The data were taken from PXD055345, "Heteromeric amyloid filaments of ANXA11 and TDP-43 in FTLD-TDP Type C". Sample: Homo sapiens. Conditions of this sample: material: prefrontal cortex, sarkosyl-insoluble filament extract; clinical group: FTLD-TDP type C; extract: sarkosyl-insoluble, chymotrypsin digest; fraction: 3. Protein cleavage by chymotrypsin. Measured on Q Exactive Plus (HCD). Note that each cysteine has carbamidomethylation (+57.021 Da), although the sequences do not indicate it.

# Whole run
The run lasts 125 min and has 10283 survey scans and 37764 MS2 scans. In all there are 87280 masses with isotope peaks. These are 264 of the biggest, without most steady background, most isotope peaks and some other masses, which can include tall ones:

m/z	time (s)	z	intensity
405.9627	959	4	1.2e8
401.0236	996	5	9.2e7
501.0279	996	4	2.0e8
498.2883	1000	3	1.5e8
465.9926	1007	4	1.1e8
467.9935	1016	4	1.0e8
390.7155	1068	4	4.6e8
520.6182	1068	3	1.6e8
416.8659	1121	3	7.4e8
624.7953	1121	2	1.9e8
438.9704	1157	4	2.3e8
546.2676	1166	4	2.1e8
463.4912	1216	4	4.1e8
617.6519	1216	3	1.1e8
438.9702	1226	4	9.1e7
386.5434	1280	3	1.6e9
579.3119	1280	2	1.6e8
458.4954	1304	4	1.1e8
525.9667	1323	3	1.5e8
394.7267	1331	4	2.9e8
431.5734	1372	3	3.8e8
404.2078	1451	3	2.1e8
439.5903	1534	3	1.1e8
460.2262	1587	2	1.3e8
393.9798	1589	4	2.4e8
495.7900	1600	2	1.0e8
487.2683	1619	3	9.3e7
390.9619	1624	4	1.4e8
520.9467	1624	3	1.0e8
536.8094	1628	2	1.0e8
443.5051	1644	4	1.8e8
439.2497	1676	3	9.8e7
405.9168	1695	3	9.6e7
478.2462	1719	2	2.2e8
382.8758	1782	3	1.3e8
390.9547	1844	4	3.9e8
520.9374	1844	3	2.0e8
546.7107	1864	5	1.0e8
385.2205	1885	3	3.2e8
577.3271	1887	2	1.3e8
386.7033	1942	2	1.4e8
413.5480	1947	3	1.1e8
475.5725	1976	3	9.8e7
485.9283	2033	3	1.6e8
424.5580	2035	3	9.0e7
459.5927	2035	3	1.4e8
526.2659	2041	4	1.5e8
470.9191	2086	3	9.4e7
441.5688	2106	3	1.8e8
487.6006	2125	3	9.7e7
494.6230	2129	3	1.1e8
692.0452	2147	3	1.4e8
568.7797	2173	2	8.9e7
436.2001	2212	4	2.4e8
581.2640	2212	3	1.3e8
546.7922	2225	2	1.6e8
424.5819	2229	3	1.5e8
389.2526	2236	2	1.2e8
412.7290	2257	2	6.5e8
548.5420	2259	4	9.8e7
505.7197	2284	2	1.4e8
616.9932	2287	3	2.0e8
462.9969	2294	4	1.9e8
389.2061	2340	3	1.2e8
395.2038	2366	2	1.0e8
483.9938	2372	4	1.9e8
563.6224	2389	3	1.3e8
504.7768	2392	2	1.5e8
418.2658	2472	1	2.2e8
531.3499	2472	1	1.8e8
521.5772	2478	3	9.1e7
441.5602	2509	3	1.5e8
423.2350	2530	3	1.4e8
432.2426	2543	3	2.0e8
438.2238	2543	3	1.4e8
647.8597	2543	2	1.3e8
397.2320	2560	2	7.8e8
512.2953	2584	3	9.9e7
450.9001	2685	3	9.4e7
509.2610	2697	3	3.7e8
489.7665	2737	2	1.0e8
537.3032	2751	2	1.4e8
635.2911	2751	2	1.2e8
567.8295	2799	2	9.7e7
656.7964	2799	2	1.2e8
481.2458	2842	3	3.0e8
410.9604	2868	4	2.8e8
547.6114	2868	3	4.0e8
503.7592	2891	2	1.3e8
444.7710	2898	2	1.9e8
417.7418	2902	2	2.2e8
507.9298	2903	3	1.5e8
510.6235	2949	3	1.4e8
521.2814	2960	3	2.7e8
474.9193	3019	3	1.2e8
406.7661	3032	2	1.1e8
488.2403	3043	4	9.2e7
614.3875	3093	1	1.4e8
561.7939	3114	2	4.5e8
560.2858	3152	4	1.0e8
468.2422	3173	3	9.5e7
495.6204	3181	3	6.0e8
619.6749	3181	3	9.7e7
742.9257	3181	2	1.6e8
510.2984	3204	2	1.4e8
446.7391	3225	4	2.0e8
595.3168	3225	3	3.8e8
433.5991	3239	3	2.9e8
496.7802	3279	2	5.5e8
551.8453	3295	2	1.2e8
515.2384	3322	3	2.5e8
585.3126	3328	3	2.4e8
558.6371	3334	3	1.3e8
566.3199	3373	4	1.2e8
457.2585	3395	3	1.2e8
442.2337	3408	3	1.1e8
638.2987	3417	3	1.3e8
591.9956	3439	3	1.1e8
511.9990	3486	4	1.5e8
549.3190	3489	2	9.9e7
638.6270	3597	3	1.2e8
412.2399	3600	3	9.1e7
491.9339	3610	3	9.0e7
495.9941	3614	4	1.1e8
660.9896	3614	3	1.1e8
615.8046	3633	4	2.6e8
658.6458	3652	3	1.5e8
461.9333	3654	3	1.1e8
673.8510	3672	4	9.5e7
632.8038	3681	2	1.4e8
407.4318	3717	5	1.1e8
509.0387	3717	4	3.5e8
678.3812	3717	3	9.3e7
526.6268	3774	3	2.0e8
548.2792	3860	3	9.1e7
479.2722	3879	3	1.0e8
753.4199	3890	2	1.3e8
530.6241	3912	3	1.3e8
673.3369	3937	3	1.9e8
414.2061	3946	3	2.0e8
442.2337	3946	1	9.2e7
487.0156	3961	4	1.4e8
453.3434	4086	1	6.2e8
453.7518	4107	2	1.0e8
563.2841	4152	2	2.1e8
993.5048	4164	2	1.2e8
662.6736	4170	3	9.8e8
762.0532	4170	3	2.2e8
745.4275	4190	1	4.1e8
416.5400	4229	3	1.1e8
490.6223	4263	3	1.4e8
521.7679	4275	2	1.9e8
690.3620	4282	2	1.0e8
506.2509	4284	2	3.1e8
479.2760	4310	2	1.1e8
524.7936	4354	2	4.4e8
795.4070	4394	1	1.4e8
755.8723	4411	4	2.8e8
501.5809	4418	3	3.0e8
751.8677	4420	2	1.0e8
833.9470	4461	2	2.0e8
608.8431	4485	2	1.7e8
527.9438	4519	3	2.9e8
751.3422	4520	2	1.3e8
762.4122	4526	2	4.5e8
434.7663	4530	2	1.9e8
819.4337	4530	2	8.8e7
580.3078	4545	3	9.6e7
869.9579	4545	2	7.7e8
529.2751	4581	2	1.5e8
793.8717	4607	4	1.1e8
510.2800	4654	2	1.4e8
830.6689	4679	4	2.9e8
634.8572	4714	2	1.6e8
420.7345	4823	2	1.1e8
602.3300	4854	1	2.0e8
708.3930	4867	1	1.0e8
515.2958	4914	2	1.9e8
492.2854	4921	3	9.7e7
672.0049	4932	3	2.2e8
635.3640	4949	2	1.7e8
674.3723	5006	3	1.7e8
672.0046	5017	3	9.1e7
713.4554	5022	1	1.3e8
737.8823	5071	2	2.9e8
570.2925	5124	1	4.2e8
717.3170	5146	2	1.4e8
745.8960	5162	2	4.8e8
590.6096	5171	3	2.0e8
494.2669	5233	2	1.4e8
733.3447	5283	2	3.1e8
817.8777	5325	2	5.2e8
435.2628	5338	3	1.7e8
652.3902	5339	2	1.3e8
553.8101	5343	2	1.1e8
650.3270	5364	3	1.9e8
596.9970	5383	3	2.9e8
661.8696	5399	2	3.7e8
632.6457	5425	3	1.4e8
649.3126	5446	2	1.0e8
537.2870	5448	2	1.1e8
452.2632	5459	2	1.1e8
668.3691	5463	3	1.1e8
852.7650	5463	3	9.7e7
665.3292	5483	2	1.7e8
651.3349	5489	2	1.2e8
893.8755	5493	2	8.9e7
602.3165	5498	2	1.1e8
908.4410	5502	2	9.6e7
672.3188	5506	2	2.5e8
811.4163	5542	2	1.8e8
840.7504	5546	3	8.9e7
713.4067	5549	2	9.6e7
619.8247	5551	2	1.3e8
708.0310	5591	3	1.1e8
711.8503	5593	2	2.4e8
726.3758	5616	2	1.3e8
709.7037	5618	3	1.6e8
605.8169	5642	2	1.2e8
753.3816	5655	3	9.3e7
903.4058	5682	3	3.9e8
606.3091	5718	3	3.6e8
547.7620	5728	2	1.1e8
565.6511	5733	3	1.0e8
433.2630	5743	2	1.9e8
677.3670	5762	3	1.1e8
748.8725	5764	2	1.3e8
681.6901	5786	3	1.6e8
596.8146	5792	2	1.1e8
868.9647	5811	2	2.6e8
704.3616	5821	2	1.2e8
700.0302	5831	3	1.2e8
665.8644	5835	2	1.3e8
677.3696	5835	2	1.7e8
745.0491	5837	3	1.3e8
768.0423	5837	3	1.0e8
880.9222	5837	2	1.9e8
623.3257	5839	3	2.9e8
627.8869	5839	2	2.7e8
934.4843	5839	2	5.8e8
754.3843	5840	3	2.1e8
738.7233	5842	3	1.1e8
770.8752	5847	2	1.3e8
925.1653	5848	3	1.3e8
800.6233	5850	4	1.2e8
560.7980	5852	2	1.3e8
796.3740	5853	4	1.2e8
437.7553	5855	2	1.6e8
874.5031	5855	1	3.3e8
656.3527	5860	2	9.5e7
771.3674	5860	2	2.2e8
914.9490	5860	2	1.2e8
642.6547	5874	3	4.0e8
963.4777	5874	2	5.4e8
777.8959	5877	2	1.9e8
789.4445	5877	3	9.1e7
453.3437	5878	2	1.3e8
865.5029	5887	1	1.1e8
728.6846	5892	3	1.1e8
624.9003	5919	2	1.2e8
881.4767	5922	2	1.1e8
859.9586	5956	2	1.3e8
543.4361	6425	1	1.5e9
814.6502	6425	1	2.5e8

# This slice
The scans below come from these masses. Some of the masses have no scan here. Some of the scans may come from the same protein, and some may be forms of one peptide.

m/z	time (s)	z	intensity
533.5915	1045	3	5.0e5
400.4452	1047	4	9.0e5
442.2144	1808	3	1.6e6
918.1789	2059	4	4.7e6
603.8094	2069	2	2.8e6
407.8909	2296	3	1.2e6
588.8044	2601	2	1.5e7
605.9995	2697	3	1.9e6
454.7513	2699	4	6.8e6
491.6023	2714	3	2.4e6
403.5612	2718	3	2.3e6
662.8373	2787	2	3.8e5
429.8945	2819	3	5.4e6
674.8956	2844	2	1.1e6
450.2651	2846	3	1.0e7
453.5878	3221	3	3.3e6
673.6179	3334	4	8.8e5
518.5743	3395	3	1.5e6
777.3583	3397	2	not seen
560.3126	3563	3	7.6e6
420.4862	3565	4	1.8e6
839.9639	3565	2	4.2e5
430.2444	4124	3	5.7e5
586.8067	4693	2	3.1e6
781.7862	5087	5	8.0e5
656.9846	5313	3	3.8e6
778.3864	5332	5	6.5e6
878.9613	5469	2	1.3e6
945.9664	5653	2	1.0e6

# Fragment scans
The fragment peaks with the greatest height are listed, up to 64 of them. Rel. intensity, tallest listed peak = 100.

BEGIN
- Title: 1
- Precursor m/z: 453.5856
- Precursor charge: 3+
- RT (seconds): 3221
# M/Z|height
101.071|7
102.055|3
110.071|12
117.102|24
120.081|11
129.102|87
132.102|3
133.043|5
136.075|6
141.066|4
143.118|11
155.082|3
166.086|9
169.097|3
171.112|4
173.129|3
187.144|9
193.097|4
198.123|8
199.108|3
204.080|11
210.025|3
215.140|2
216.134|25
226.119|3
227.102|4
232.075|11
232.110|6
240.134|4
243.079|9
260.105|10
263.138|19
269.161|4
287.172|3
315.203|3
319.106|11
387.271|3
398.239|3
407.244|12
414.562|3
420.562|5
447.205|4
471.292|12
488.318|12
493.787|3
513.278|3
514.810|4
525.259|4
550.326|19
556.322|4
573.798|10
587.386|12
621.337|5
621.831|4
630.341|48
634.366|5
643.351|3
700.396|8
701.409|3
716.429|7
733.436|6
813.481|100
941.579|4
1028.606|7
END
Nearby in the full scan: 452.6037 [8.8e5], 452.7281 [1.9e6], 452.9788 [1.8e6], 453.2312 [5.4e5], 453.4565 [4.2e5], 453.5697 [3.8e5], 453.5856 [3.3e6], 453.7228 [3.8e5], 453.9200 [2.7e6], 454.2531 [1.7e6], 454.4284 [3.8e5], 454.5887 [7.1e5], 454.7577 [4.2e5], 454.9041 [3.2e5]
Best match: VCASKPEVTVRL
ID confidence: 0.99
Source protein: SUMO-activating enzyme subunit 2 (UBA2, Q9UBT2)
Fragment matches: 132.102 y1, 387.271 y3, 488.318 y4, 587.386 y5, 716.429 y6, 813.481 y7, 407.244 y7^2, 941.579 y8, 471.292 y8^2, 1028.606 y9, 514.810 y9^2, 550.326 y10^2, 630.341 y11^2, 420.562 y11^3, 260.105 b2, 398.239 y7-H2O^2, 621.337 y11-H2O^2, 621.831 y11-NH3^2, 232.110 a2, 198.123 internal SK-H2O, 199.108 internal PE-CO, 204.080 internal CA-CO, 216.134 internal SK, 227.102 internal PE, 232.075 internal CA, 269.161 internal ASK-H2O, 287.172 internal ASK, 319.106 internal CAS, 447.205 internal CASK, 102.055 E immonium, 133.043 C(cam) immonium

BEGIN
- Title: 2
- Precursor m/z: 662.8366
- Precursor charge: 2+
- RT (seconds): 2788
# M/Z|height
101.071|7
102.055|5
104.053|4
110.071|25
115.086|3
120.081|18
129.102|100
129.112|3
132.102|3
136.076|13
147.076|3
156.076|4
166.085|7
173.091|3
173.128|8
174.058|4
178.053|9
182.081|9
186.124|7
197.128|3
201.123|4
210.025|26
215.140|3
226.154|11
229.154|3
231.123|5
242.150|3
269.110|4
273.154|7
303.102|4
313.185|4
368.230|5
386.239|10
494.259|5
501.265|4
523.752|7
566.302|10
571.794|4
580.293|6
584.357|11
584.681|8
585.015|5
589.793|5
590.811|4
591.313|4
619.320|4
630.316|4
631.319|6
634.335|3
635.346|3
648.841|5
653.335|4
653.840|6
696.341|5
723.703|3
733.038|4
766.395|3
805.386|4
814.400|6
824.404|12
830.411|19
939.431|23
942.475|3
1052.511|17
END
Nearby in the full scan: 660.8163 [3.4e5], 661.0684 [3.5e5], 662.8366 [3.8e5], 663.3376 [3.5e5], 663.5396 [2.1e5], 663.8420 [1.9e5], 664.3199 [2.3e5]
Best match: SGKIDQCRTIF
ID confidence: 0.99
Source protein: SUMO-activating enzyme subunit 2 (UBA2, Q9UBT2)
Fragment matches: 166.085 y1, 696.341 y5, 824.404 y6, 939.431 y7, 1052.511 y8, 590.811 y9^2, 619.320 y10^2, 273.154 b3, 386.239 b4, 501.265 b5, 523.752 b9^2, 580.293 b10^2, 368.230 b4-H2O, 653.840 p-H2O^2, 101.071 Q immonium, 120.081 F immonium, 129.112 R immonium, 591.313 y9^2 M+1

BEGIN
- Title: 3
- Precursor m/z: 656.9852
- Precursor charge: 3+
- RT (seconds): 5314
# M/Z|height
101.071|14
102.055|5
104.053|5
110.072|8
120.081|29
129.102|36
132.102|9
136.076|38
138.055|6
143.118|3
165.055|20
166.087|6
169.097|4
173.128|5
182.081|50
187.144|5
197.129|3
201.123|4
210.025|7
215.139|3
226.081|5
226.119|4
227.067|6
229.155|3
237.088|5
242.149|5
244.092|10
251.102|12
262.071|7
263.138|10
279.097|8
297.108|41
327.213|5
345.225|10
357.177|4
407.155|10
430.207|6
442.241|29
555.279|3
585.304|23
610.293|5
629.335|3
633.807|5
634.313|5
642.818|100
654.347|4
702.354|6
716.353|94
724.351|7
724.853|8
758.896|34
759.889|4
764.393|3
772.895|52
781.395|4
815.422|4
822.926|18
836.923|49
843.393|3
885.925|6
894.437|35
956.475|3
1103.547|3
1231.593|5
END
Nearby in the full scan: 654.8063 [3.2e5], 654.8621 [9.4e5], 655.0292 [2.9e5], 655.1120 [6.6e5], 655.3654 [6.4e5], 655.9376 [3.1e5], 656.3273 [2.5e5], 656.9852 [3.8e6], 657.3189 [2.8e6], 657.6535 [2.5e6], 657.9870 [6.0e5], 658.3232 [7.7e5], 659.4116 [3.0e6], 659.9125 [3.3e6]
Best match: GIRN(deam)GSRLQADDFLQDY
ID confidence: 0.98
Source protein: SUMO-activating enzyme subunit 2 (UBA2, Q9UBT2)
Fragment matches: 182.081 y1, 297.108 y2, 327.213 b3, 442.241 b4, 585.304 b11^2, 642.818 b12^2, 716.353 b13^2, 772.895 b14^2, 836.923 b15^2, 894.437 b16^2, 279.097 y2-H2O, 407.155 y3-H2O, 633.807 b12-H2O^2, 885.925 b16-NH3^2, 143.118 a2, 242.149 internal LQ, 244.092 internal QD, 357.177 internal LQD, 101.071 Q immonium, 120.081 F immonium, 136.076 Y immonium, 634.313 b12-H2O^2 M+1

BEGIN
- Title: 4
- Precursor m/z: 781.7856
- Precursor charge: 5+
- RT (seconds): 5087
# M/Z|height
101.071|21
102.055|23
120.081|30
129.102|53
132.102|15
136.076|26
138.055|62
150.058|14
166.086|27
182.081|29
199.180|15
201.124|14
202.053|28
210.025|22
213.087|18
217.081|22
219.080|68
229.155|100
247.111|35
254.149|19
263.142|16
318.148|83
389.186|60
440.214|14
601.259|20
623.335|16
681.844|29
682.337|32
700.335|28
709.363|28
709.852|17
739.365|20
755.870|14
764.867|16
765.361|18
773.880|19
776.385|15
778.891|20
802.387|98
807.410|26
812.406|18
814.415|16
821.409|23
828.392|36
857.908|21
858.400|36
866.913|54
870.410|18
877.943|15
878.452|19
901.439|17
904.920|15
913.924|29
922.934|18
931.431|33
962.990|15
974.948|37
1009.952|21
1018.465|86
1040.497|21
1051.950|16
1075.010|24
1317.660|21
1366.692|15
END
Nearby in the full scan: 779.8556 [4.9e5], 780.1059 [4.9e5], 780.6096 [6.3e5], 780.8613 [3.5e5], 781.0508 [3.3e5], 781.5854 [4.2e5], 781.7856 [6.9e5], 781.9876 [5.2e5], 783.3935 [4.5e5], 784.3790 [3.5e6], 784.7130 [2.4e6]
Best match: AM(ox)VAPDVQIEDGKGTILISSEEGETEANNHKKLSEF as its M+2 isotope
ID confidence: 0.99
Source protein: SUMO-activating enzyme subunit 2 (UBA2, Q9UBT2)
Fragment matches: 166.086 y1, 623.335 y5, 709.363 y12^2, 773.880 y13^2, 802.387 y14^2, 866.913 y15^2, 931.431 y16^2, 974.948 y17^2, 1018.465 y18^2, 1075.010 y19^2, 219.080 b2, 318.148 b3, 389.186 b4, 601.259 b6, 700.335 b7, 828.392 b8, 764.867 b15^2, 821.409 b16^2, 877.943 b17^2, 765.361 y13-NH3^2, 857.908 y15-H2O^2, 858.400 y15-NH3^2, 1009.952 y18-NH3^2, 254.149 b3-CH4SO, 755.870 b15-H2O^2, 812.406 b16-H2O^2, 201.124 internal IS, 213.087 internal PD, 217.081 internal SE, 247.111 internal M(ox)V, 440.214 internal PDVQ, 682.337 internal PDVQIE, 101.071 Q immonium, 102.055 E immonium, 120.081 F immonium, 878.452 b17^2 M+1

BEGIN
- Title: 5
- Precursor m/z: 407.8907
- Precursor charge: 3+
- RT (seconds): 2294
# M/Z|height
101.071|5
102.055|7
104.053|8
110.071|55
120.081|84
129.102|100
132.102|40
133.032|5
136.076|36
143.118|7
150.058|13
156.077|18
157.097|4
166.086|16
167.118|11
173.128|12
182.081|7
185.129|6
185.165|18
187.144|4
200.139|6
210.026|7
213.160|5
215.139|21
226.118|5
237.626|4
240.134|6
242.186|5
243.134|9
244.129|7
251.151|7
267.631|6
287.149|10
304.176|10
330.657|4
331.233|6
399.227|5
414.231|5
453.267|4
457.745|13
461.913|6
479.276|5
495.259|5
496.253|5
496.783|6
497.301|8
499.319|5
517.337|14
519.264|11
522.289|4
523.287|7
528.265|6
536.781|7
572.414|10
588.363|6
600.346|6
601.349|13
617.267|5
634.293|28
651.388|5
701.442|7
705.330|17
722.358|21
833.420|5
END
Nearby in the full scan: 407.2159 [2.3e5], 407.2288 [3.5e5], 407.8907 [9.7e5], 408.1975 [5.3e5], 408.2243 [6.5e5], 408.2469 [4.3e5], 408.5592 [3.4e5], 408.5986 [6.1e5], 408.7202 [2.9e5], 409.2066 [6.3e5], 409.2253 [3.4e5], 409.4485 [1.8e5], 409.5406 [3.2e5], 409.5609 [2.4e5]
Best match: FRTNDAKVGTL
ID confidence: 0.99
Source protein: NADH dehydrogenase [ubiquinone] 1 alpha subcomplex subunit 12 (NDUFA12, Q9UI09)
Fragment matches: 132.102 y1, 517.337 y5, 588.363 y6, 304.176 b2, 519.264 b4, 634.293 b5, 705.330 b6, 833.420 b7, 495.259 b9^2, 215.139 y2-H2O, 499.319 y5-H2O, 287.149 b2-NH3, 617.267 b5-NH3, 457.745 b8-H2O^2, 536.781 b10-H2O^2, 414.231 internal DAKV, 120.081 F immonium

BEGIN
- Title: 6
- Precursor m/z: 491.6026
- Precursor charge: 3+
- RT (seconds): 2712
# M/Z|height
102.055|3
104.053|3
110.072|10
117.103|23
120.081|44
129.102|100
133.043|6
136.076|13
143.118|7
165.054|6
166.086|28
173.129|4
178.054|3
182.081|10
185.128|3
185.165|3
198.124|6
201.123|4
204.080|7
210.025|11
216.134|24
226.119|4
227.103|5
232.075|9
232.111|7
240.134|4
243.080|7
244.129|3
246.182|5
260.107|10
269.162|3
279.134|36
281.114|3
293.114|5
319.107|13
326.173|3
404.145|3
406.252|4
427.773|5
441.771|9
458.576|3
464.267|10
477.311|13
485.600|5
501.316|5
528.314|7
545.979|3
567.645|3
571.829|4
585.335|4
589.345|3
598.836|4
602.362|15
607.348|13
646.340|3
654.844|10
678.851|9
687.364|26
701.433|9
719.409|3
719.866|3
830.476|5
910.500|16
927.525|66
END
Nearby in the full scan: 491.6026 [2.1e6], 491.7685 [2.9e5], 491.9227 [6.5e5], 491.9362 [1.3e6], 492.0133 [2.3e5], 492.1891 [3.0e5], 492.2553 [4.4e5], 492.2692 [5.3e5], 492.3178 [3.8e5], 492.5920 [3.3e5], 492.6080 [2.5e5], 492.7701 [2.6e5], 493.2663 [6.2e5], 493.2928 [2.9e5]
Relative to scan 1, the neutral mass is about 114.05 Da heavier. The peaks in common include that scan's b2. Shifted by that mass: scan 1's y3 to 501.316 (y4 here), y4 to 602.362 (y5 here), y5 to 701.433 (y6 here), y6 to 830.476 (y7 here), y7 to 927.525 (y8 here).
Best match: VCASKPEVTVRLN
ID confidence: 0.99
Source protein: SUMO-activating enzyme subunit 2 (UBA2, Q9UBT2)
Fragment matches: 501.316 y4, 602.362 y5, 701.433 y6, 830.476 y7, 927.525 y8, 464.267 y8^2, 528.314 y9^2, 571.829 y10^2, 607.348 y11^2, 687.364 y12^2, 458.576 y12^3, 260.107 b2, 585.335 y5-NH3, 910.500 y8-NH3, 598.836 y11-NH3^2, 678.851 y12-NH3^2, 232.111 a2, 485.600 p-H2O^3, 319.107 internal CAS, 326.173 internal PEV, 102.055 E immonium, 133.043 C(cam) immonium

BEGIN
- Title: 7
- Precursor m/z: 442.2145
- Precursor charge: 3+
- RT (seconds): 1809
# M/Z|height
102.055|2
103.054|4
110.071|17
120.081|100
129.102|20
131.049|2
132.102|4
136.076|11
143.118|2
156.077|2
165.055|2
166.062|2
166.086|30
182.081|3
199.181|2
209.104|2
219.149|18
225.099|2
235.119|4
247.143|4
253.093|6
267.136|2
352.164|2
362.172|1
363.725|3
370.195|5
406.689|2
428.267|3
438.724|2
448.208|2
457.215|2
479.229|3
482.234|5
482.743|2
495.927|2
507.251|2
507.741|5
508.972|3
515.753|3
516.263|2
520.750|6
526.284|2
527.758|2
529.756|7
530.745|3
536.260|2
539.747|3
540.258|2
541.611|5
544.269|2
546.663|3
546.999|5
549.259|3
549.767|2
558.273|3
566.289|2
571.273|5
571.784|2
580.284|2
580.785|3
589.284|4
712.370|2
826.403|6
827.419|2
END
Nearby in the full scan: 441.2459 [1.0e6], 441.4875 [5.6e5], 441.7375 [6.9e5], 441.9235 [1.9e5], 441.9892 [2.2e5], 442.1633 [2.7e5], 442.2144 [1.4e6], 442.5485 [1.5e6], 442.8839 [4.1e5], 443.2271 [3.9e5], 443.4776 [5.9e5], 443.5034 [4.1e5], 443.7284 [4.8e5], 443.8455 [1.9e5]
Best match: FVDHNSRTTTF
ID confidence: 0.99
Source protein: E3 ubiquitin-protein ligase HECW2 (HECW2, Q9P2P5)
Fragment matches: 166.086 y1, 267.136 y2, 712.370 y6, 826.403 y7, 482.234 y8^2, 539.747 y9^2, 589.284 y10^2, 247.143 b2, 362.172 b3, 479.229 b8^2, 529.756 b9^2, 580.284 b10^2, 530.745 y9-H2O^2, 520.750 b9-H2O^2, 571.273 b10-H2O^2, 219.149 a2, 225.099 internal DH-CO, 253.093 internal DH, 352.164 internal VDH, 110.071 H immonium, 120.081 F immonium, 580.785 b10^2 M+1

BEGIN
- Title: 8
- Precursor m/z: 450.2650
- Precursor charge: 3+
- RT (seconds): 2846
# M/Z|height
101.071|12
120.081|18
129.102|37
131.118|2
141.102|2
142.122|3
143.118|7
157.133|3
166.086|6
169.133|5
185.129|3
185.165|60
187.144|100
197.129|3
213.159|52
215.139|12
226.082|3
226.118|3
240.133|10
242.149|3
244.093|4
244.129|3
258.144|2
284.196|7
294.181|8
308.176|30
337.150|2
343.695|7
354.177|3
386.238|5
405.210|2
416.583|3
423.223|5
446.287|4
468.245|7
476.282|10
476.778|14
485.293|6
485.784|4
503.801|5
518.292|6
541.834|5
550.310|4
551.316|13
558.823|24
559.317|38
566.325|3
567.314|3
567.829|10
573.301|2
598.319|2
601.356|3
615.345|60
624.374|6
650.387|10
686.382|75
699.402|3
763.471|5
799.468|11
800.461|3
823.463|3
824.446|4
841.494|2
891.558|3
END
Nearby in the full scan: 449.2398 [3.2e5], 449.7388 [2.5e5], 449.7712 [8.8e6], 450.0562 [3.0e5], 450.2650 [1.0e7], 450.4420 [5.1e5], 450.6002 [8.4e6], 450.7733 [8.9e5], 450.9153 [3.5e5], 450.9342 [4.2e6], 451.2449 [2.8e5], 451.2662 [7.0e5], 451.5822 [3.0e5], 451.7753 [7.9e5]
Best match: TLQDKIVKEKF
ID confidence: 0.99
Source protein: SUMO-activating enzyme subunit 2 (UBA2, Q9UBT2)
Fragment matches: 166.086 y1, 294.181 y2, 423.223 y3, 551.316 y4, 650.387 y5, 763.471 y6, 891.558 y7, 446.287 y7^2, 503.801 y8^2, 567.829 y9^2, 624.374 y10^2, 416.583 y10^3, 215.139 b2, 699.402 b6, 405.210 y3-H2O, 558.823 y9-H2O^2, 559.317 y9-NH3^2, 197.129 b2-H2O, 187.144 a2, 386.238 internal KEK, 101.071 Q immonium, 120.081 F immonium

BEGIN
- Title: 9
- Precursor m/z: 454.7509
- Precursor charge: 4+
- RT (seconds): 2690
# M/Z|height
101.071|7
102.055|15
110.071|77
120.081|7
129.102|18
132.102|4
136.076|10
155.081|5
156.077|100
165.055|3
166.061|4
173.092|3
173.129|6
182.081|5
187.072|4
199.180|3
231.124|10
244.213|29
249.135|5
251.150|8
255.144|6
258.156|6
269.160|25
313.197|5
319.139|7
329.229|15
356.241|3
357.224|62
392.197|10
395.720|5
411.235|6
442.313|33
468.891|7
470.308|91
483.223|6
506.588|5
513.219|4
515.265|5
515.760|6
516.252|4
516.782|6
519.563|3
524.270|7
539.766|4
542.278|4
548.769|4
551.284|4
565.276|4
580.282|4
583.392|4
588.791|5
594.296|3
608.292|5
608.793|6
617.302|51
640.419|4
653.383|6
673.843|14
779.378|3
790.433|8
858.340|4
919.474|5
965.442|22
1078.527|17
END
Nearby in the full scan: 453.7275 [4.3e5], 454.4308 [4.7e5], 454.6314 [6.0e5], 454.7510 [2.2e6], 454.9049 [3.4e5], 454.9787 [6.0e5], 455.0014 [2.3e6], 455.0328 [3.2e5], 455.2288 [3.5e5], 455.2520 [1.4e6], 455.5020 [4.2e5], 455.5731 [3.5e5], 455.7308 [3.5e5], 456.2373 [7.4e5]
Best match: RTVIIGEQEHRIDLH
ID confidence: 0.99
Source protein: Caytaxin (ATCAY, Q86WG3)
Fragment matches: 156.077 y1, 269.160 y2, 790.433 y6, 395.720 y6^2, 919.474 y7, 524.270 y8^2, 588.791 y9^2, 617.302 y10^2, 673.843 y11^2, 258.156 b2, 357.224 b3, 470.308 b4, 583.392 b5, 640.419 b6, 251.150 y2-H2O, 515.265 y8-H2O^2, 515.760 y8-NH3^2, 580.282 y9-NH3^2, 608.292 y10-H2O^2, 608.793 y10-NH3^2, 329.229 a3, 442.313 a4, 187.072 internal GE, 101.071 Q immonium, 102.055 E immonium, 110.071 H immonium

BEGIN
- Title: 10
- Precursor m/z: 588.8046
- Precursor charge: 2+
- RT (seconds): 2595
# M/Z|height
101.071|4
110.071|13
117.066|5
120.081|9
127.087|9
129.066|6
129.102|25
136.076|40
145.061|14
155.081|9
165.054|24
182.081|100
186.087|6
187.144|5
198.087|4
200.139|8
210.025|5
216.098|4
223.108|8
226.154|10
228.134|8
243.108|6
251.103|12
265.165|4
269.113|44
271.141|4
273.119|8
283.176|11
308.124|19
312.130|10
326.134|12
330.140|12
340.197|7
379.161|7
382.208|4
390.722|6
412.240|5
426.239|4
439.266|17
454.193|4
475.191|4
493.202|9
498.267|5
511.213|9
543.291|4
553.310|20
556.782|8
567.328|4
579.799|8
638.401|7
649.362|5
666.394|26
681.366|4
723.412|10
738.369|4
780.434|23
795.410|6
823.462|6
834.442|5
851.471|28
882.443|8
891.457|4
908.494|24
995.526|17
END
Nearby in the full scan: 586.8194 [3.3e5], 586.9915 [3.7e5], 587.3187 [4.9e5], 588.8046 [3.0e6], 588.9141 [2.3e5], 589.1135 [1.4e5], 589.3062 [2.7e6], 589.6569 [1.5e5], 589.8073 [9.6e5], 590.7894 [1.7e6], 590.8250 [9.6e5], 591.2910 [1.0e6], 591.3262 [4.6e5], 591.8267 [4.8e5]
Best match: GPKGVNIGGAGSY
ID confidence: 0.99
Source protein: Cysteine-rich protein 2 (CRIP2, P52943)
Fragment matches: 182.081 y1, 269.113 y2, 326.134 y3, 454.193 y5, 511.213 y6, 155.081 b2, 283.176 b3, 340.197 b4, 439.266 b5, 553.310 b6, 666.394 b7, 723.412 b8, 780.434 b9, 390.722 b9^2, 851.471 b10, 426.239 b10^2, 908.494 b11, 995.526 b12, 498.267 b12^2, 251.103 y2-H2O, 308.124 y3-H2O, 379.161 y4-H2O, 493.202 y6-H2O, 265.165 b3-H2O, 649.362 b7-NH3, 382.208 b9-NH3^2, 834.442 b10-NH3, 127.087 a2, 638.401 a7, 579.799 p-H2O^2, 101.071 internal GA-CO, 117.066 internal GS-CO, 129.066 internal GA, 145.061 internal GS, 186.087 internal GGA, 198.087 internal AGS-H2O, 200.139 internal NI-CO, 216.098 internal AGS, 226.154 internal PK, 228.134 internal NI, 243.108 internal GGAG, 271.141 internal GVN, 273.119 internal GAGS, 136.076 Y immonium

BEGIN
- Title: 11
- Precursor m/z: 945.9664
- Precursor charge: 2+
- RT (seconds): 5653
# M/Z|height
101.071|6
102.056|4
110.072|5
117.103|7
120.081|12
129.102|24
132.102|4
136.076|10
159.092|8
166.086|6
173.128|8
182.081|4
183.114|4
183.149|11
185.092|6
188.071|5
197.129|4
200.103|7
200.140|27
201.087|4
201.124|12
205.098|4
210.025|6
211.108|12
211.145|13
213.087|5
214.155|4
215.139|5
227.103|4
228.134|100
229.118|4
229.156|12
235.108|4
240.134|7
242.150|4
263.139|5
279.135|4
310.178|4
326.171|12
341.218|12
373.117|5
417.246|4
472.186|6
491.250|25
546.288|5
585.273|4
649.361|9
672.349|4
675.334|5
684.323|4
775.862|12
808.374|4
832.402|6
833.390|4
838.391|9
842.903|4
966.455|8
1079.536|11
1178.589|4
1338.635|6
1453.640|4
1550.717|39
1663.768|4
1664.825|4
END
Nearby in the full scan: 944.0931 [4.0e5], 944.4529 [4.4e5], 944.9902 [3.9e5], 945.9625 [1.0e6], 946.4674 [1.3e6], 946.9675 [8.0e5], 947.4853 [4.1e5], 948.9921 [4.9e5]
Best match: VQIPDCVLQYEEERL
ID confidence: 0.99
Source protein: Caytaxin (ATCAY, Q86WG3)
Fragment matches: 132.102 y1, 417.246 y3, 546.288 y4, 675.334 y5, 838.391 y6, 966.455 y7, 1079.536 y8, 1338.635 y10, 1550.717 y12, 775.862 y12^2, 832.402 y13^2, 228.134 b2, 341.218 b3, 211.108 b2-NH3, 200.140 a2, 183.149 internal IP-CO, 185.092 internal PD-CO, 211.145 internal IP, 213.087 internal PD, 214.155 internal QI-CO, 242.150 internal QI, 326.171 internal IPD, 373.117 internal PDC, 472.186 internal PDCV, 585.273 internal PDCVL, 101.071 Q immonium, 102.056 E immonium, 136.076 Y immonium

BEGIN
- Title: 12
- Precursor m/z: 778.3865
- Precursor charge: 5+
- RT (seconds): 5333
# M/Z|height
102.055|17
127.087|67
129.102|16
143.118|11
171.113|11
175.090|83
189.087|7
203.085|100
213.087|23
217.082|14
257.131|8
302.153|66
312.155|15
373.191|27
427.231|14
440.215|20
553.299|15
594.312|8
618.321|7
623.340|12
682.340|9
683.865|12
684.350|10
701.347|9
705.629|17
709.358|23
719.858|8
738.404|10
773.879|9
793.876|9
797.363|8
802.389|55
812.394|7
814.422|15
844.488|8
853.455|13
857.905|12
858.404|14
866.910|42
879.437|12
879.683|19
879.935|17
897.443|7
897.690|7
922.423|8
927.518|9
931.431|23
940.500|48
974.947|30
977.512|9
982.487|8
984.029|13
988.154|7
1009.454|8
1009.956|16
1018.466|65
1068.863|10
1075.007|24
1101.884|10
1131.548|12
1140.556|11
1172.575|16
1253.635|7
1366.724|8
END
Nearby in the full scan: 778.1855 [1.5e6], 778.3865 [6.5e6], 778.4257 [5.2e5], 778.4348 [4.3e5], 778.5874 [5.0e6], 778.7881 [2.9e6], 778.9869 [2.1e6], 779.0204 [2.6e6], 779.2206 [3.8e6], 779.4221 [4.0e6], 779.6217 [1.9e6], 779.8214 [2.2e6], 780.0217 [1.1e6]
Best match: AMVAPDVQIEDGKGTILISSEEGETEANNHKKLSEF as its M+1 isotope
ID confidence: 0.90
Source protein: SUMO-activating enzyme subunit 2 (UBA2, Q9UBT2)
Fragment matches: 623.340 y5, 594.312 y10^2, 709.358 y12^2, 773.879 y13^2, 802.389 y14^2, 866.910 y15^2, 931.431 y16^2, 974.947 y17^2, 1018.466 y18^2, 1075.007 y19^2, 1131.548 y20^2, 988.154 y27^3, 203.085 b2, 302.153 b3, 373.191 b4, 812.394 b8, 793.876 y14-NH3^2, 857.905 y15-H2O^2, 858.404 y15-NH3^2, 922.423 y16-H2O^2, 1009.454 y18-H2O^2, 1009.956 y18-NH3^2, 175.090 a2, 143.118 internal VA-CO, 171.113 internal VA, 189.087 internal SE-CO, 213.087 internal PD, 217.082 internal SE, 312.155 internal PDV, 440.215 internal PDVQ, 553.299 internal PDVQI, 682.340 internal PDVQIE, 102.055 E immonium

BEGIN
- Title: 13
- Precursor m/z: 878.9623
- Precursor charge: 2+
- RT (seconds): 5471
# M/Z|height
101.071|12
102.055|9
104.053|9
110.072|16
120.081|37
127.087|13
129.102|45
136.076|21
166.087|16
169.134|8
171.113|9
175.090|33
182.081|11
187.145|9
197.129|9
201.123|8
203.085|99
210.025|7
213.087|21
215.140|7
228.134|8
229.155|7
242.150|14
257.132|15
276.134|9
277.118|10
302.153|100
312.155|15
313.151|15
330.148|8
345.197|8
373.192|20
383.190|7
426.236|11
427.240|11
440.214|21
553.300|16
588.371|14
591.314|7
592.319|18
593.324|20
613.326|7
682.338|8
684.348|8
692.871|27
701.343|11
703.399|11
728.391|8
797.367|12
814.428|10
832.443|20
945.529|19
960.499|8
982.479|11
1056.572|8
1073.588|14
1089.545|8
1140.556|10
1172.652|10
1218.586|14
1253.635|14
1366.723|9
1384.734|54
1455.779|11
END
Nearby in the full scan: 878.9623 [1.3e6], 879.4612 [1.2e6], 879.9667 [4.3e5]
Best match: AMVAPDVQIEDGKGTIL
ID confidence: 0.99
Source protein: SUMO-activating enzyme subunit 2 (UBA2, Q9UBT2)
Fragment matches: 588.371 y6, 703.399 y7, 832.443 y8, 945.529 y9, 1073.588 y10, 1172.652 y11, 1384.734 y13, 692.871 y13^2, 1455.779 y14, 728.391 y14^2, 203.085 b2, 302.153 b3, 373.192 b4, 684.348 b7, 814.428 y8-H2O, 1056.572 y10-NH3, 1366.723 y13-H2O, 175.090 a2, 345.197 a4, 171.113 internal VA, 187.145 internal TI-CO, 197.129 internal TI-H2O, 213.087 internal PD, 215.140 internal TI, 228.134 internal VQ, 242.150 internal QI, 312.155 internal PDV, 383.190 internal VAPD, 440.214 internal PDVQ, 553.300 internal PDVQI, 682.338 internal PDVQIE, 101.071 Q immonium, 102.055 E immonium, 104.053 M immonium

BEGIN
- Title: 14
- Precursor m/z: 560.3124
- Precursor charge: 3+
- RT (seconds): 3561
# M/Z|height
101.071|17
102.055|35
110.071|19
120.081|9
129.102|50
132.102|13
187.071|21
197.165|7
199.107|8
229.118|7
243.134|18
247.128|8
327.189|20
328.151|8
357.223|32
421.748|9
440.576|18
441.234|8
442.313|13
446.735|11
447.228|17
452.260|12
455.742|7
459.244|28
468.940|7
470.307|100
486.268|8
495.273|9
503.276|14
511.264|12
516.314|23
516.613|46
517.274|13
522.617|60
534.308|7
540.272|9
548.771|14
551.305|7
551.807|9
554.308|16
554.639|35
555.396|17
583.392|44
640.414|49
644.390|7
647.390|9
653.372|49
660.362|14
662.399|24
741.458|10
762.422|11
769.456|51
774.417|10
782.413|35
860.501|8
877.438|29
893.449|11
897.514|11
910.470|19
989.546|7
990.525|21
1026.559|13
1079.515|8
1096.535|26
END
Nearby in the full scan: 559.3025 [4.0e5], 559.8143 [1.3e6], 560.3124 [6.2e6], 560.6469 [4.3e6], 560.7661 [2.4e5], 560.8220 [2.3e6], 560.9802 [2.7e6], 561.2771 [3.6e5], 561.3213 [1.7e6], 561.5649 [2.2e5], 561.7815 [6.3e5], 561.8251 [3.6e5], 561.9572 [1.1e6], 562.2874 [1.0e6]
Relative to scan 9, the neutral mass is about 137.06 Da lighter. Shared peaks include that scan's b3, b4, b5 and b6. Moved by the same mass, divided by the ion's charge: that scan's y2 to 132.102 (y1 here), y6 to 653.372 (y5 here), y6^2 to 327.189 (y5^2 here), y7 to 782.413 (y6 here), y8^2 to 455.742 (y7^2 here).
Best match: RTVIIGEQEHRIDL
ID confidence: 0.99
Source protein: Caytaxin (ATCAY, Q86WG3)
Fragment matches: 132.102 y1, 247.128 y2, 516.314 y4, 653.372 y5, 327.189 y5^2, 782.413 y6, 910.470 y7, 455.742 y7^2, 1096.535 y9, 548.771 y9^2, 357.223 b3, 470.307 b4, 583.392 b5, 640.414 b6, 769.456 b7, 897.514 b8, 1026.559 b9, 660.362 b11^2, 774.417 b13^2, 229.118 y2-H2O, 893.449 y7-NH3, 446.735 y7-H2O^2, 447.228 y7-NH3^2, 1079.515 y9-NH3, 442.313 a4, 555.396 a5, 741.458 a7, 554.308 p-H2O^3, 554.639 p-NH3^3, 187.071 internal GE, 101.071 Q immonium, 102.055 E immonium, 110.071 H immonium

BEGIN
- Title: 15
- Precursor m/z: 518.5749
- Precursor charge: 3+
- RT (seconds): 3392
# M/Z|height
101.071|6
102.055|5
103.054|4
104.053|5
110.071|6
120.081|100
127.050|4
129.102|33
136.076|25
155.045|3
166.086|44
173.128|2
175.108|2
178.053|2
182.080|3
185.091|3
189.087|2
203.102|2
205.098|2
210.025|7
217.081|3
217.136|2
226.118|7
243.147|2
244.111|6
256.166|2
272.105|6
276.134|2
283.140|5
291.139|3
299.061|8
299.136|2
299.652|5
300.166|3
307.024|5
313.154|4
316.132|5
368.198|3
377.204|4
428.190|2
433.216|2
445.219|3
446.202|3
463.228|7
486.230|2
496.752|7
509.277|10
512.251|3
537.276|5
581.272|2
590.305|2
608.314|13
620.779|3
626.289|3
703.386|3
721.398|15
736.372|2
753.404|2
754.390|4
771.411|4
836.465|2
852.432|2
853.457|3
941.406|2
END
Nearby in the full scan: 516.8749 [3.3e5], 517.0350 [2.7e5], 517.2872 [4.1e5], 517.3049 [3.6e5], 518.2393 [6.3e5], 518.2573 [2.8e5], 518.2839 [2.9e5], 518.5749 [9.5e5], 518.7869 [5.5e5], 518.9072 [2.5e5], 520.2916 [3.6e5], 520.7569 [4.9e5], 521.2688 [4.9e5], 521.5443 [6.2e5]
Best match: GNKYYEDNKQFF as its M+1 isotope
ID confidence: 0.90
Source protein: NADH dehydrogenase [ubiquinone] 1 alpha subcomplex subunit 12 (NDUFA12, Q9UI09)
Fragment matches: 166.086 y1, 313.154 y2, 300.166 b3, 463.228 b4, 626.289 b5, 620.779 b10^2, 155.045 b2-NH3, 283.140 b3-NH3, 445.219 b4-H2O, 446.202 b4-NH3, 243.147 internal NK, 276.134 internal QF, 486.230 internal DNKQ, 101.071 Q immonium, 102.055 E immonium, 120.081 F immonium, 136.076 Y immonium

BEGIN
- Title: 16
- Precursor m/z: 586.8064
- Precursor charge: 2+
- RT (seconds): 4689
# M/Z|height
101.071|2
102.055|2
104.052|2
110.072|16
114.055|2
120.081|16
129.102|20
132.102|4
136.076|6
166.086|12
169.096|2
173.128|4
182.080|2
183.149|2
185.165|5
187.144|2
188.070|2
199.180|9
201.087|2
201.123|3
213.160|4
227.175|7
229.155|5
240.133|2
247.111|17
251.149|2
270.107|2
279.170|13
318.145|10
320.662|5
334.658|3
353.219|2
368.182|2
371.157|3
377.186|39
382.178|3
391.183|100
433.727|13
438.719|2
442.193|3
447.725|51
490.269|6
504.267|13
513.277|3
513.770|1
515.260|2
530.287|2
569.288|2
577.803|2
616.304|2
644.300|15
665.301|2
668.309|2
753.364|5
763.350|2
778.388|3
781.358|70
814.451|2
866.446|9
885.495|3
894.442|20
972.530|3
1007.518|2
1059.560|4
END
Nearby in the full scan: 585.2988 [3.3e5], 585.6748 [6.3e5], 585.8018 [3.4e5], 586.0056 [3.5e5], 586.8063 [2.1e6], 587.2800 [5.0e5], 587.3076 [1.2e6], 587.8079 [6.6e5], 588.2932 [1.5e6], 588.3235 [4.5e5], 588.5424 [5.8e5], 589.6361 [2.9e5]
Best match: (ac)-ASSAREHLLF
ID confidence: 0.99
Source protein: E3 ubiquitin-protein ligase HECW2 (HECW2, Q9P2P5)
Fragment matches: 166.086 y1, 279.170 y2, 814.451 y6, 885.495 y7, 972.530 y8, 1059.560 y9, 530.287 y9^2, 114.055 b1, 201.087 b2, 515.260 b5, 644.300 b6, 781.358 b7, 391.183 b7^2, 894.442 b8, 447.725 b8^2, 1007.518 b9, 504.267 b9^2, 270.107 b3-H2O, 763.350 b7-H2O, 382.178 b7-H2O^2, 438.719 b8-H2O^2, 616.304 a6, 753.364 a7, 866.446 a8, 577.803 p-H2O^2, 199.180 internal LL-CO, 227.175 internal LL, 251.149 internal HL, 102.055 E immonium, 110.072 H immonium, 120.081 F immonium

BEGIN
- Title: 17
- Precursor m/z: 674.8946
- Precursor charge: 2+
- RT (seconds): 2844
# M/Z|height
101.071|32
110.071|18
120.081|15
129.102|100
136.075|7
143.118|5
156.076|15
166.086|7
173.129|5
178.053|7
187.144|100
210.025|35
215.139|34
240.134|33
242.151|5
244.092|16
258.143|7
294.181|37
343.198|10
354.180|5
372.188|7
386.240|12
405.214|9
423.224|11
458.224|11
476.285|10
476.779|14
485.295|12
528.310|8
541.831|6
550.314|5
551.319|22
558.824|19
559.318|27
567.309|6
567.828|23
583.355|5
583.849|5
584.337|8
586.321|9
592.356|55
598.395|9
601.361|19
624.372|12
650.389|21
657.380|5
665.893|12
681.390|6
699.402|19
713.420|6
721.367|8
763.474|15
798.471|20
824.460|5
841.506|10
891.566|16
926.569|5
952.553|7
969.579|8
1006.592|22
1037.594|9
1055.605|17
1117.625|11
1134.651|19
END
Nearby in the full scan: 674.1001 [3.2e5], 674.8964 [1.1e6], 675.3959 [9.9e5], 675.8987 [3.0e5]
Same neutral mass as scan 8, in a different charge state and at about the same time. Recurring here: that scan's y2, y3, y4, y5, y6, y7, y9^2 and y10^2.
Best match: TLQDKIVKEKF
ID confidence: 0.99
Source protein: SUMO-activating enzyme subunit 2 (UBA2, Q9UBT2)
Fragment matches: 166.086 y1, 294.181 y2, 423.224 y3, 551.319 y4, 650.389 y5, 763.474 y6, 891.566 y7, 1006.592 y8, 1134.651 y9, 567.828 y9^2, 624.372 y10^2, 215.139 b2, 343.198 b3, 458.224 b4, 586.321 b5, 699.402 b6, 798.471 b7, 926.569 b8, 1055.605 b9, 528.310 b9^2, 592.356 b10^2, 405.214 y3-H2O, 1117.625 y9-NH3, 558.824 y9-H2O^2, 559.318 y9-NH3^2, 681.390 b6-H2O, 1037.594 b9-H2O, 583.355 b10-H2O^2, 187.144 a2, 665.893 p-H2O^2, 240.134 internal KE-H2O, 242.151 internal LQ, 244.092 internal QD, 258.143 internal KE, 372.188 internal QDK, 386.240 internal KEK, 101.071 Q immonium, 120.081 F immonium

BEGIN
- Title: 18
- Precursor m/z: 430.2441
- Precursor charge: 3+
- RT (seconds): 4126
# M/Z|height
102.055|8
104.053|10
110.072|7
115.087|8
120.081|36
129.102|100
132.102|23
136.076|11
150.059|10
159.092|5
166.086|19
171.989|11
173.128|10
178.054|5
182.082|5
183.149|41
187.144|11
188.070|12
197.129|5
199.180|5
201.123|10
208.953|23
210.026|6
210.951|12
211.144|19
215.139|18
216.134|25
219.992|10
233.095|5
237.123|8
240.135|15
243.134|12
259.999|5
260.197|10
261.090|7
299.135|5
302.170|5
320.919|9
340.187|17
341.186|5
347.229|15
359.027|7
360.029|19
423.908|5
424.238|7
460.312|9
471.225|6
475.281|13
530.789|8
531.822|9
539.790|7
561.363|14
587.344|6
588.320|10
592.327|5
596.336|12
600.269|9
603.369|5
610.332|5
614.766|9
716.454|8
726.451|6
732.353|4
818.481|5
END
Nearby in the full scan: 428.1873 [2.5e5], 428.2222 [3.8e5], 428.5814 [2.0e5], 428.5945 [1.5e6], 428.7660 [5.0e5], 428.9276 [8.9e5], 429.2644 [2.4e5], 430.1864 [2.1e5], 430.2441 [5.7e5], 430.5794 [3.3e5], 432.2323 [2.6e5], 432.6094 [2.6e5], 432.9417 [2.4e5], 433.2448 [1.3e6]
Best match: PLEMEKTISKL
ID confidence: 0.99
Source protein: Prickle-like protein 2 (PRICKLE2, Q7Z3G6)
Fragment matches: 132.102 y1, 260.197 y2, 347.229 y3, 460.312 y4, 561.363 y5, 539.790 y9^2, 596.336 y10^2, 211.144 b2, 340.187 b3, 471.225 b4, 600.269 b5, 530.789 y9-H2O^2, 183.149 a2, 424.238 p-H2O^3, 302.170 internal TIS, 102.055 E immonium, 104.053 M immonium

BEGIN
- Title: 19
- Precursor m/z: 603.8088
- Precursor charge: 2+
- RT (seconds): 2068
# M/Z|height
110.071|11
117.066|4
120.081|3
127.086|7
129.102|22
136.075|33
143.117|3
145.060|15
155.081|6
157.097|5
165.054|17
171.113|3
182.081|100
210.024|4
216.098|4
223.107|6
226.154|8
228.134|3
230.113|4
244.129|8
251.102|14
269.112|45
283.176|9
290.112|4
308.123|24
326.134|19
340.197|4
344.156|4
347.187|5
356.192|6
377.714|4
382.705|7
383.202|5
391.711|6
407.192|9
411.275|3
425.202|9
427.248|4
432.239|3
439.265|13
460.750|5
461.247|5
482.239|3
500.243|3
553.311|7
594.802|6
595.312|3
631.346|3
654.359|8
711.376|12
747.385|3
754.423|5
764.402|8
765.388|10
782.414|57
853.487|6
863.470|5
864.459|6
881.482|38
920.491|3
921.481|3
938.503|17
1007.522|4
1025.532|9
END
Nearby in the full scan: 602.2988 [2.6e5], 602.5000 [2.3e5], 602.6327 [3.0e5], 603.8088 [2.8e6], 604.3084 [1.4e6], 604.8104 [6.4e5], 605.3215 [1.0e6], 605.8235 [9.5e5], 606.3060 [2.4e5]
Best match: GPKGVNTGAVGSY
ID confidence: 0.99
Source protein: Cysteine-rich protein 2 (CRIP2, P52943)
Fragment matches: 182.081 y1, 269.112 y2, 326.134 y3, 425.202 y4, 155.081 b2, 283.176 b3, 340.197 b4, 439.265 b5, 553.311 b6, 654.359 b7, 711.376 b8, 356.192 b8^2, 782.414 b9, 391.711 b9^2, 881.482 b10, 938.503 b11, 1025.532 b12, 251.102 y2-H2O, 308.123 y3-H2O, 407.192 y4-H2O, 347.187 b8-H2O^2, 764.402 b9-H2O, 765.388 b9-NH3, 382.705 b9-H2O^2, 383.202 b9-NH3^2, 863.470 b10-H2O, 864.459 b10-NH3, 432.239 b10-H2O^2, 920.491 b11-H2O, 921.481 b11-NH3, 460.750 b11-H2O^2, 461.247 b11-NH3^2, 1007.522 b12-H2O, 127.086 a2, 754.423 a9, 853.487 a10, 594.802 p-H2O^2, 117.066 internal GS-CO, 129.102 internal GV-CO, 143.117 internal AV-CO, 145.060 internal GS, 157.097 internal GV, 171.113 internal AV, 216.098 internal NT, 226.154 internal PK, 228.134 internal GAV, 230.113 internal TGA, 244.129 internal VGS, 344.156 internal NTGA, 136.075 Y immonium

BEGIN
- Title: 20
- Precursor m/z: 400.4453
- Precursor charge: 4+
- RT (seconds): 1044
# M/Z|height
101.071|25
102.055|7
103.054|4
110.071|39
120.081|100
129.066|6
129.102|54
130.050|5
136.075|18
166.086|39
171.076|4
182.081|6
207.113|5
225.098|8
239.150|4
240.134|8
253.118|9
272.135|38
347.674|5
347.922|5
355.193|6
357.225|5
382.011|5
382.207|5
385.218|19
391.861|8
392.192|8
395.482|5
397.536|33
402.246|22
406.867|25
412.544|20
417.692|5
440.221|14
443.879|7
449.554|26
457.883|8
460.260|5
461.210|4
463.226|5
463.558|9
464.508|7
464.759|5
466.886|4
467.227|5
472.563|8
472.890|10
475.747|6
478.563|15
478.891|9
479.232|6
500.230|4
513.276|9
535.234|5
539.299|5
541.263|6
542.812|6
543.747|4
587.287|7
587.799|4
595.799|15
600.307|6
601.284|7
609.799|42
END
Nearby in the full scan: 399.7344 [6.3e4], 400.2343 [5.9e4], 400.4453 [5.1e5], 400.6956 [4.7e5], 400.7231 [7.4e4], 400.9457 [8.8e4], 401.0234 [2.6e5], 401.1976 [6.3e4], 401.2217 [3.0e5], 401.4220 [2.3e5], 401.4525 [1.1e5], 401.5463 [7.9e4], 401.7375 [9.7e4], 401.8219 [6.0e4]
Best match: RDLQSHGRMHQSF
ID confidence: 0.99
Source protein: Prickle-like protein 2 (PRICKLE2, Q7Z3G6)
Fragment matches: 166.086 y1, 253.118 y2, 500.230 y8^2, 543.747 y9^2, 272.135 b2, 385.218 b3, 513.276 b4, 600.307 b5, 475.747 b8^2, 541.263 b9^2, 609.799 b10^2, 406.867 b10^3, 449.554 b11^3, 478.563 b12^3, 535.234 y9-NH3^2, 601.284 b10-NH3^2, 357.225 a3, 225.098 internal SH, 101.071 Q immonium, 110.071 H immonium, 120.081 F immonium

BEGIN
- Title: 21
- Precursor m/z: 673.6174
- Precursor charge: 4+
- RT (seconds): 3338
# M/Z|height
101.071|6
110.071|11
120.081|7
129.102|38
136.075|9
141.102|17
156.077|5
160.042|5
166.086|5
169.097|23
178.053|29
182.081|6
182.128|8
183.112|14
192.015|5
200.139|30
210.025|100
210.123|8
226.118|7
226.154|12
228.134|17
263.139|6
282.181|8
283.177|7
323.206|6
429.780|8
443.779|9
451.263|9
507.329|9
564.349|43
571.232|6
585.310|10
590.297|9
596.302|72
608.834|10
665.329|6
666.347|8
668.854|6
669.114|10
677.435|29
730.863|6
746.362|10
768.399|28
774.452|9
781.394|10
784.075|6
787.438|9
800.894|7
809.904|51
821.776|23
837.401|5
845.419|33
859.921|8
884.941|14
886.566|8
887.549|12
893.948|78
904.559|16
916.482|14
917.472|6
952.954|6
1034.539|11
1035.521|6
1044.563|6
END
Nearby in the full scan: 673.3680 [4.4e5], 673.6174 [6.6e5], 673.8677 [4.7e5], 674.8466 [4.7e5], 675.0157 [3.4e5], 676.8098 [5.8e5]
Best match: EVLGPKPALPAGTEDTAKEDAANRKL
ID confidence: 0.90
Source protein: Gelsolin (GSN, Q3SX14, Bos taurus), a common contaminant
Fragment matches: 787.438 y7, 916.482 y8, 1044.563 y9, 608.834 y11^2, 666.347 y12^2, 730.863 y13^2, 781.394 y14^2, 809.904 y15^2, 845.419 y16^2, 893.948 y17^2, 596.302 y17^3, 1034.539 y20^2, 784.075 y23^3, 821.776 y24^3, 200.139 y3-NH3^2, 800.894 y15-H2O^2, 884.941 y17-H2O^2, 774.452 b8-H2O, 669.114 p-H2O^4, 141.102 internal PA-CO, 169.097 internal PA, 226.118 internal PAG, 226.154 internal PK, 282.181 internal PAL, 283.177 internal GPK, 323.206 internal PKP, 507.329 internal PKPAL, 571.232 internal PAGTED

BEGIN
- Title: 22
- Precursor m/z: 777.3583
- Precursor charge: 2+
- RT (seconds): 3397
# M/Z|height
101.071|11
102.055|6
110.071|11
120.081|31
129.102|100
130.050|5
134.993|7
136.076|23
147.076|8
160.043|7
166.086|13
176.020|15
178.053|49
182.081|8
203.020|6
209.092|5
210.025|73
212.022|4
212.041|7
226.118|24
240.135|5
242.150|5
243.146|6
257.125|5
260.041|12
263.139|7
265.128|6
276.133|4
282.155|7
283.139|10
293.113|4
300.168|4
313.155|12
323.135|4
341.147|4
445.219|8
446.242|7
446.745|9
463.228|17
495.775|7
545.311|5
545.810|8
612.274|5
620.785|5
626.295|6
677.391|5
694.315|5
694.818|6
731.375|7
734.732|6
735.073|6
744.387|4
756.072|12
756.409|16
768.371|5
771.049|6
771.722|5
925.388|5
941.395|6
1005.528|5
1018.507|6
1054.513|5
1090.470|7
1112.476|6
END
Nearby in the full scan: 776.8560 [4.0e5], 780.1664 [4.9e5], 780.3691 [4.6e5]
Best match: GNKYYEDNKQFF as its M+1 isotope
ID confidence: 0.90
Source protein: NADH dehydrogenase [ubiquinone] 1 alpha subcomplex subunit 12 (NDUFA12, Q9UI09)
Fragment matches: 166.086 y1, 313.155 y2, 1090.470 y8, 300.168 b3, 463.228 b4, 626.295 b5, 620.785 b10^2, 694.315 b11^2, 282.155 b3-H2O, 283.139 b3-NH3, 445.219 b4-H2O, 612.274 b10-NH3^2, 101.071 Q immonium, 102.055 E immonium, 120.081 F immonium, 136.076 Y immonium, 694.818 b11^2 M+1

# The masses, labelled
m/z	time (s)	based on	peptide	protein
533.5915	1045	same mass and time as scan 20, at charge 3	RDLQSHGRMHQSF	PRICKLE2
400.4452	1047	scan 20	RDLQSHGRMHQSF	PRICKLE2
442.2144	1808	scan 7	FVDHNSRTTTF	HECW2
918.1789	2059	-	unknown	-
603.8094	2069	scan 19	GPKGVNTGAVGSY	CRIP2
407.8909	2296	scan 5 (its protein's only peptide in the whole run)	FRTNDAKVGTL	NDUFA12 (rests on one peptide)
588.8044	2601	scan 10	GPKGVNIGGAGSY	CRIP2
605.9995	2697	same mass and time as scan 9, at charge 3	RTVIIGEQEHRIDLH	ATCAY
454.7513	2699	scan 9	RTVIIGEQEHRIDLH	ATCAY
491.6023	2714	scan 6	VCASKPEVTVRLN	UBA2
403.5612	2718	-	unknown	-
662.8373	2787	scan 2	SGKIDQCRTIF	UBA2
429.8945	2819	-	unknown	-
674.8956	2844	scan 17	TLQDKIVKEKF	UBA2
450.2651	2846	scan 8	TLQDKIVKEKF	UBA2
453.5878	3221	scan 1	VCASKPEVTVRL	UBA2
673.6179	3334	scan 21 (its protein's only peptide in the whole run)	EVLGPKPALPAGTEDTAKEDAANRKL	GSN of Bos taurus, a contaminant (rests on one peptide)
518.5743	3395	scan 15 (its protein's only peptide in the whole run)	GNKYYEDNKQFF as its M+1 isotope	NDUFA12 (rests on one peptide)
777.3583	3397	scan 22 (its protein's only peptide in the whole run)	GNKYYEDNKQFF as its M+1 isotope	NDUFA12 (rests on one peptide)
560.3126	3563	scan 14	RTVIIGEQEHRIDL	ATCAY
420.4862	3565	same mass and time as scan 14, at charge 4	RTVIIGEQEHRIDL	ATCAY
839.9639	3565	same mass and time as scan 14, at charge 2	RTVIIGEQEHRIDL	ATCAY
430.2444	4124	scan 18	PLEMEKTISKL	PRICKLE2
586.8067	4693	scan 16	(ac)-ASSAREHLLF	HECW2
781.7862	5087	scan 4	AM(ox)VAPDVQIEDGKGTILISSEEGETEANNHKKLSEF as its M+2 isotope	UBA2
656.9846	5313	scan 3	GIRN(deam)GSRLQADDFLQDY	UBA2
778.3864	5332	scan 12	AMVAPDVQIEDGKGTILISSEEGETEANNHKKLSEF as its M+1 isotope	UBA2
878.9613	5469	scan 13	AMVAPDVQIEDGKGTIL	UBA2
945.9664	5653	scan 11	VQIPDCVLQYEEERL	ATCAY

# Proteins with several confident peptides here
- Scans 1, 2, 3, 4, 6, 8, 12, 13 and 17: 7 peptides of SUMO-activating enzyme subunit 2 (UBA2, Q9UBT2). These scans cover residues 407-417, 443-455 and 463-526 of its 640 residues.
- Scans 5, 15 and 22: 2 peptides of NADH dehydrogenase [ubiquinone] 1 alpha subcomplex subunit 12 (NDUFA12, Q9UI09). These scans cover residues 28-38 and 45-56 of its 145 residues.
- Scans 7 and 16: 2 peptides of E3 ubiquitin-protein ligase HECW2 (HECW2, Q9P2P5). These scans cover residues 2-11 and 1003-1013 of its 1572 residues.
- Scans 9, 11 and 14: 3 peptides of Caytaxin (ATCAY, Q86WG3). These scans cover residues 155-169 and 314-328 of its 371 residues.
- Scans 10 and 19: 2 peptides of Cysteine-rich protein 2 (CRIP2, P52943). These scans cover residues 63-75 and 184-196 of its 208 residues.
- Scans 18 and 20: 2 peptides of Prickle-like protein 2 (PRICKLE2, Q7Z3G6). These scans cover residues 6-16 and 631-643 of its 844 residues.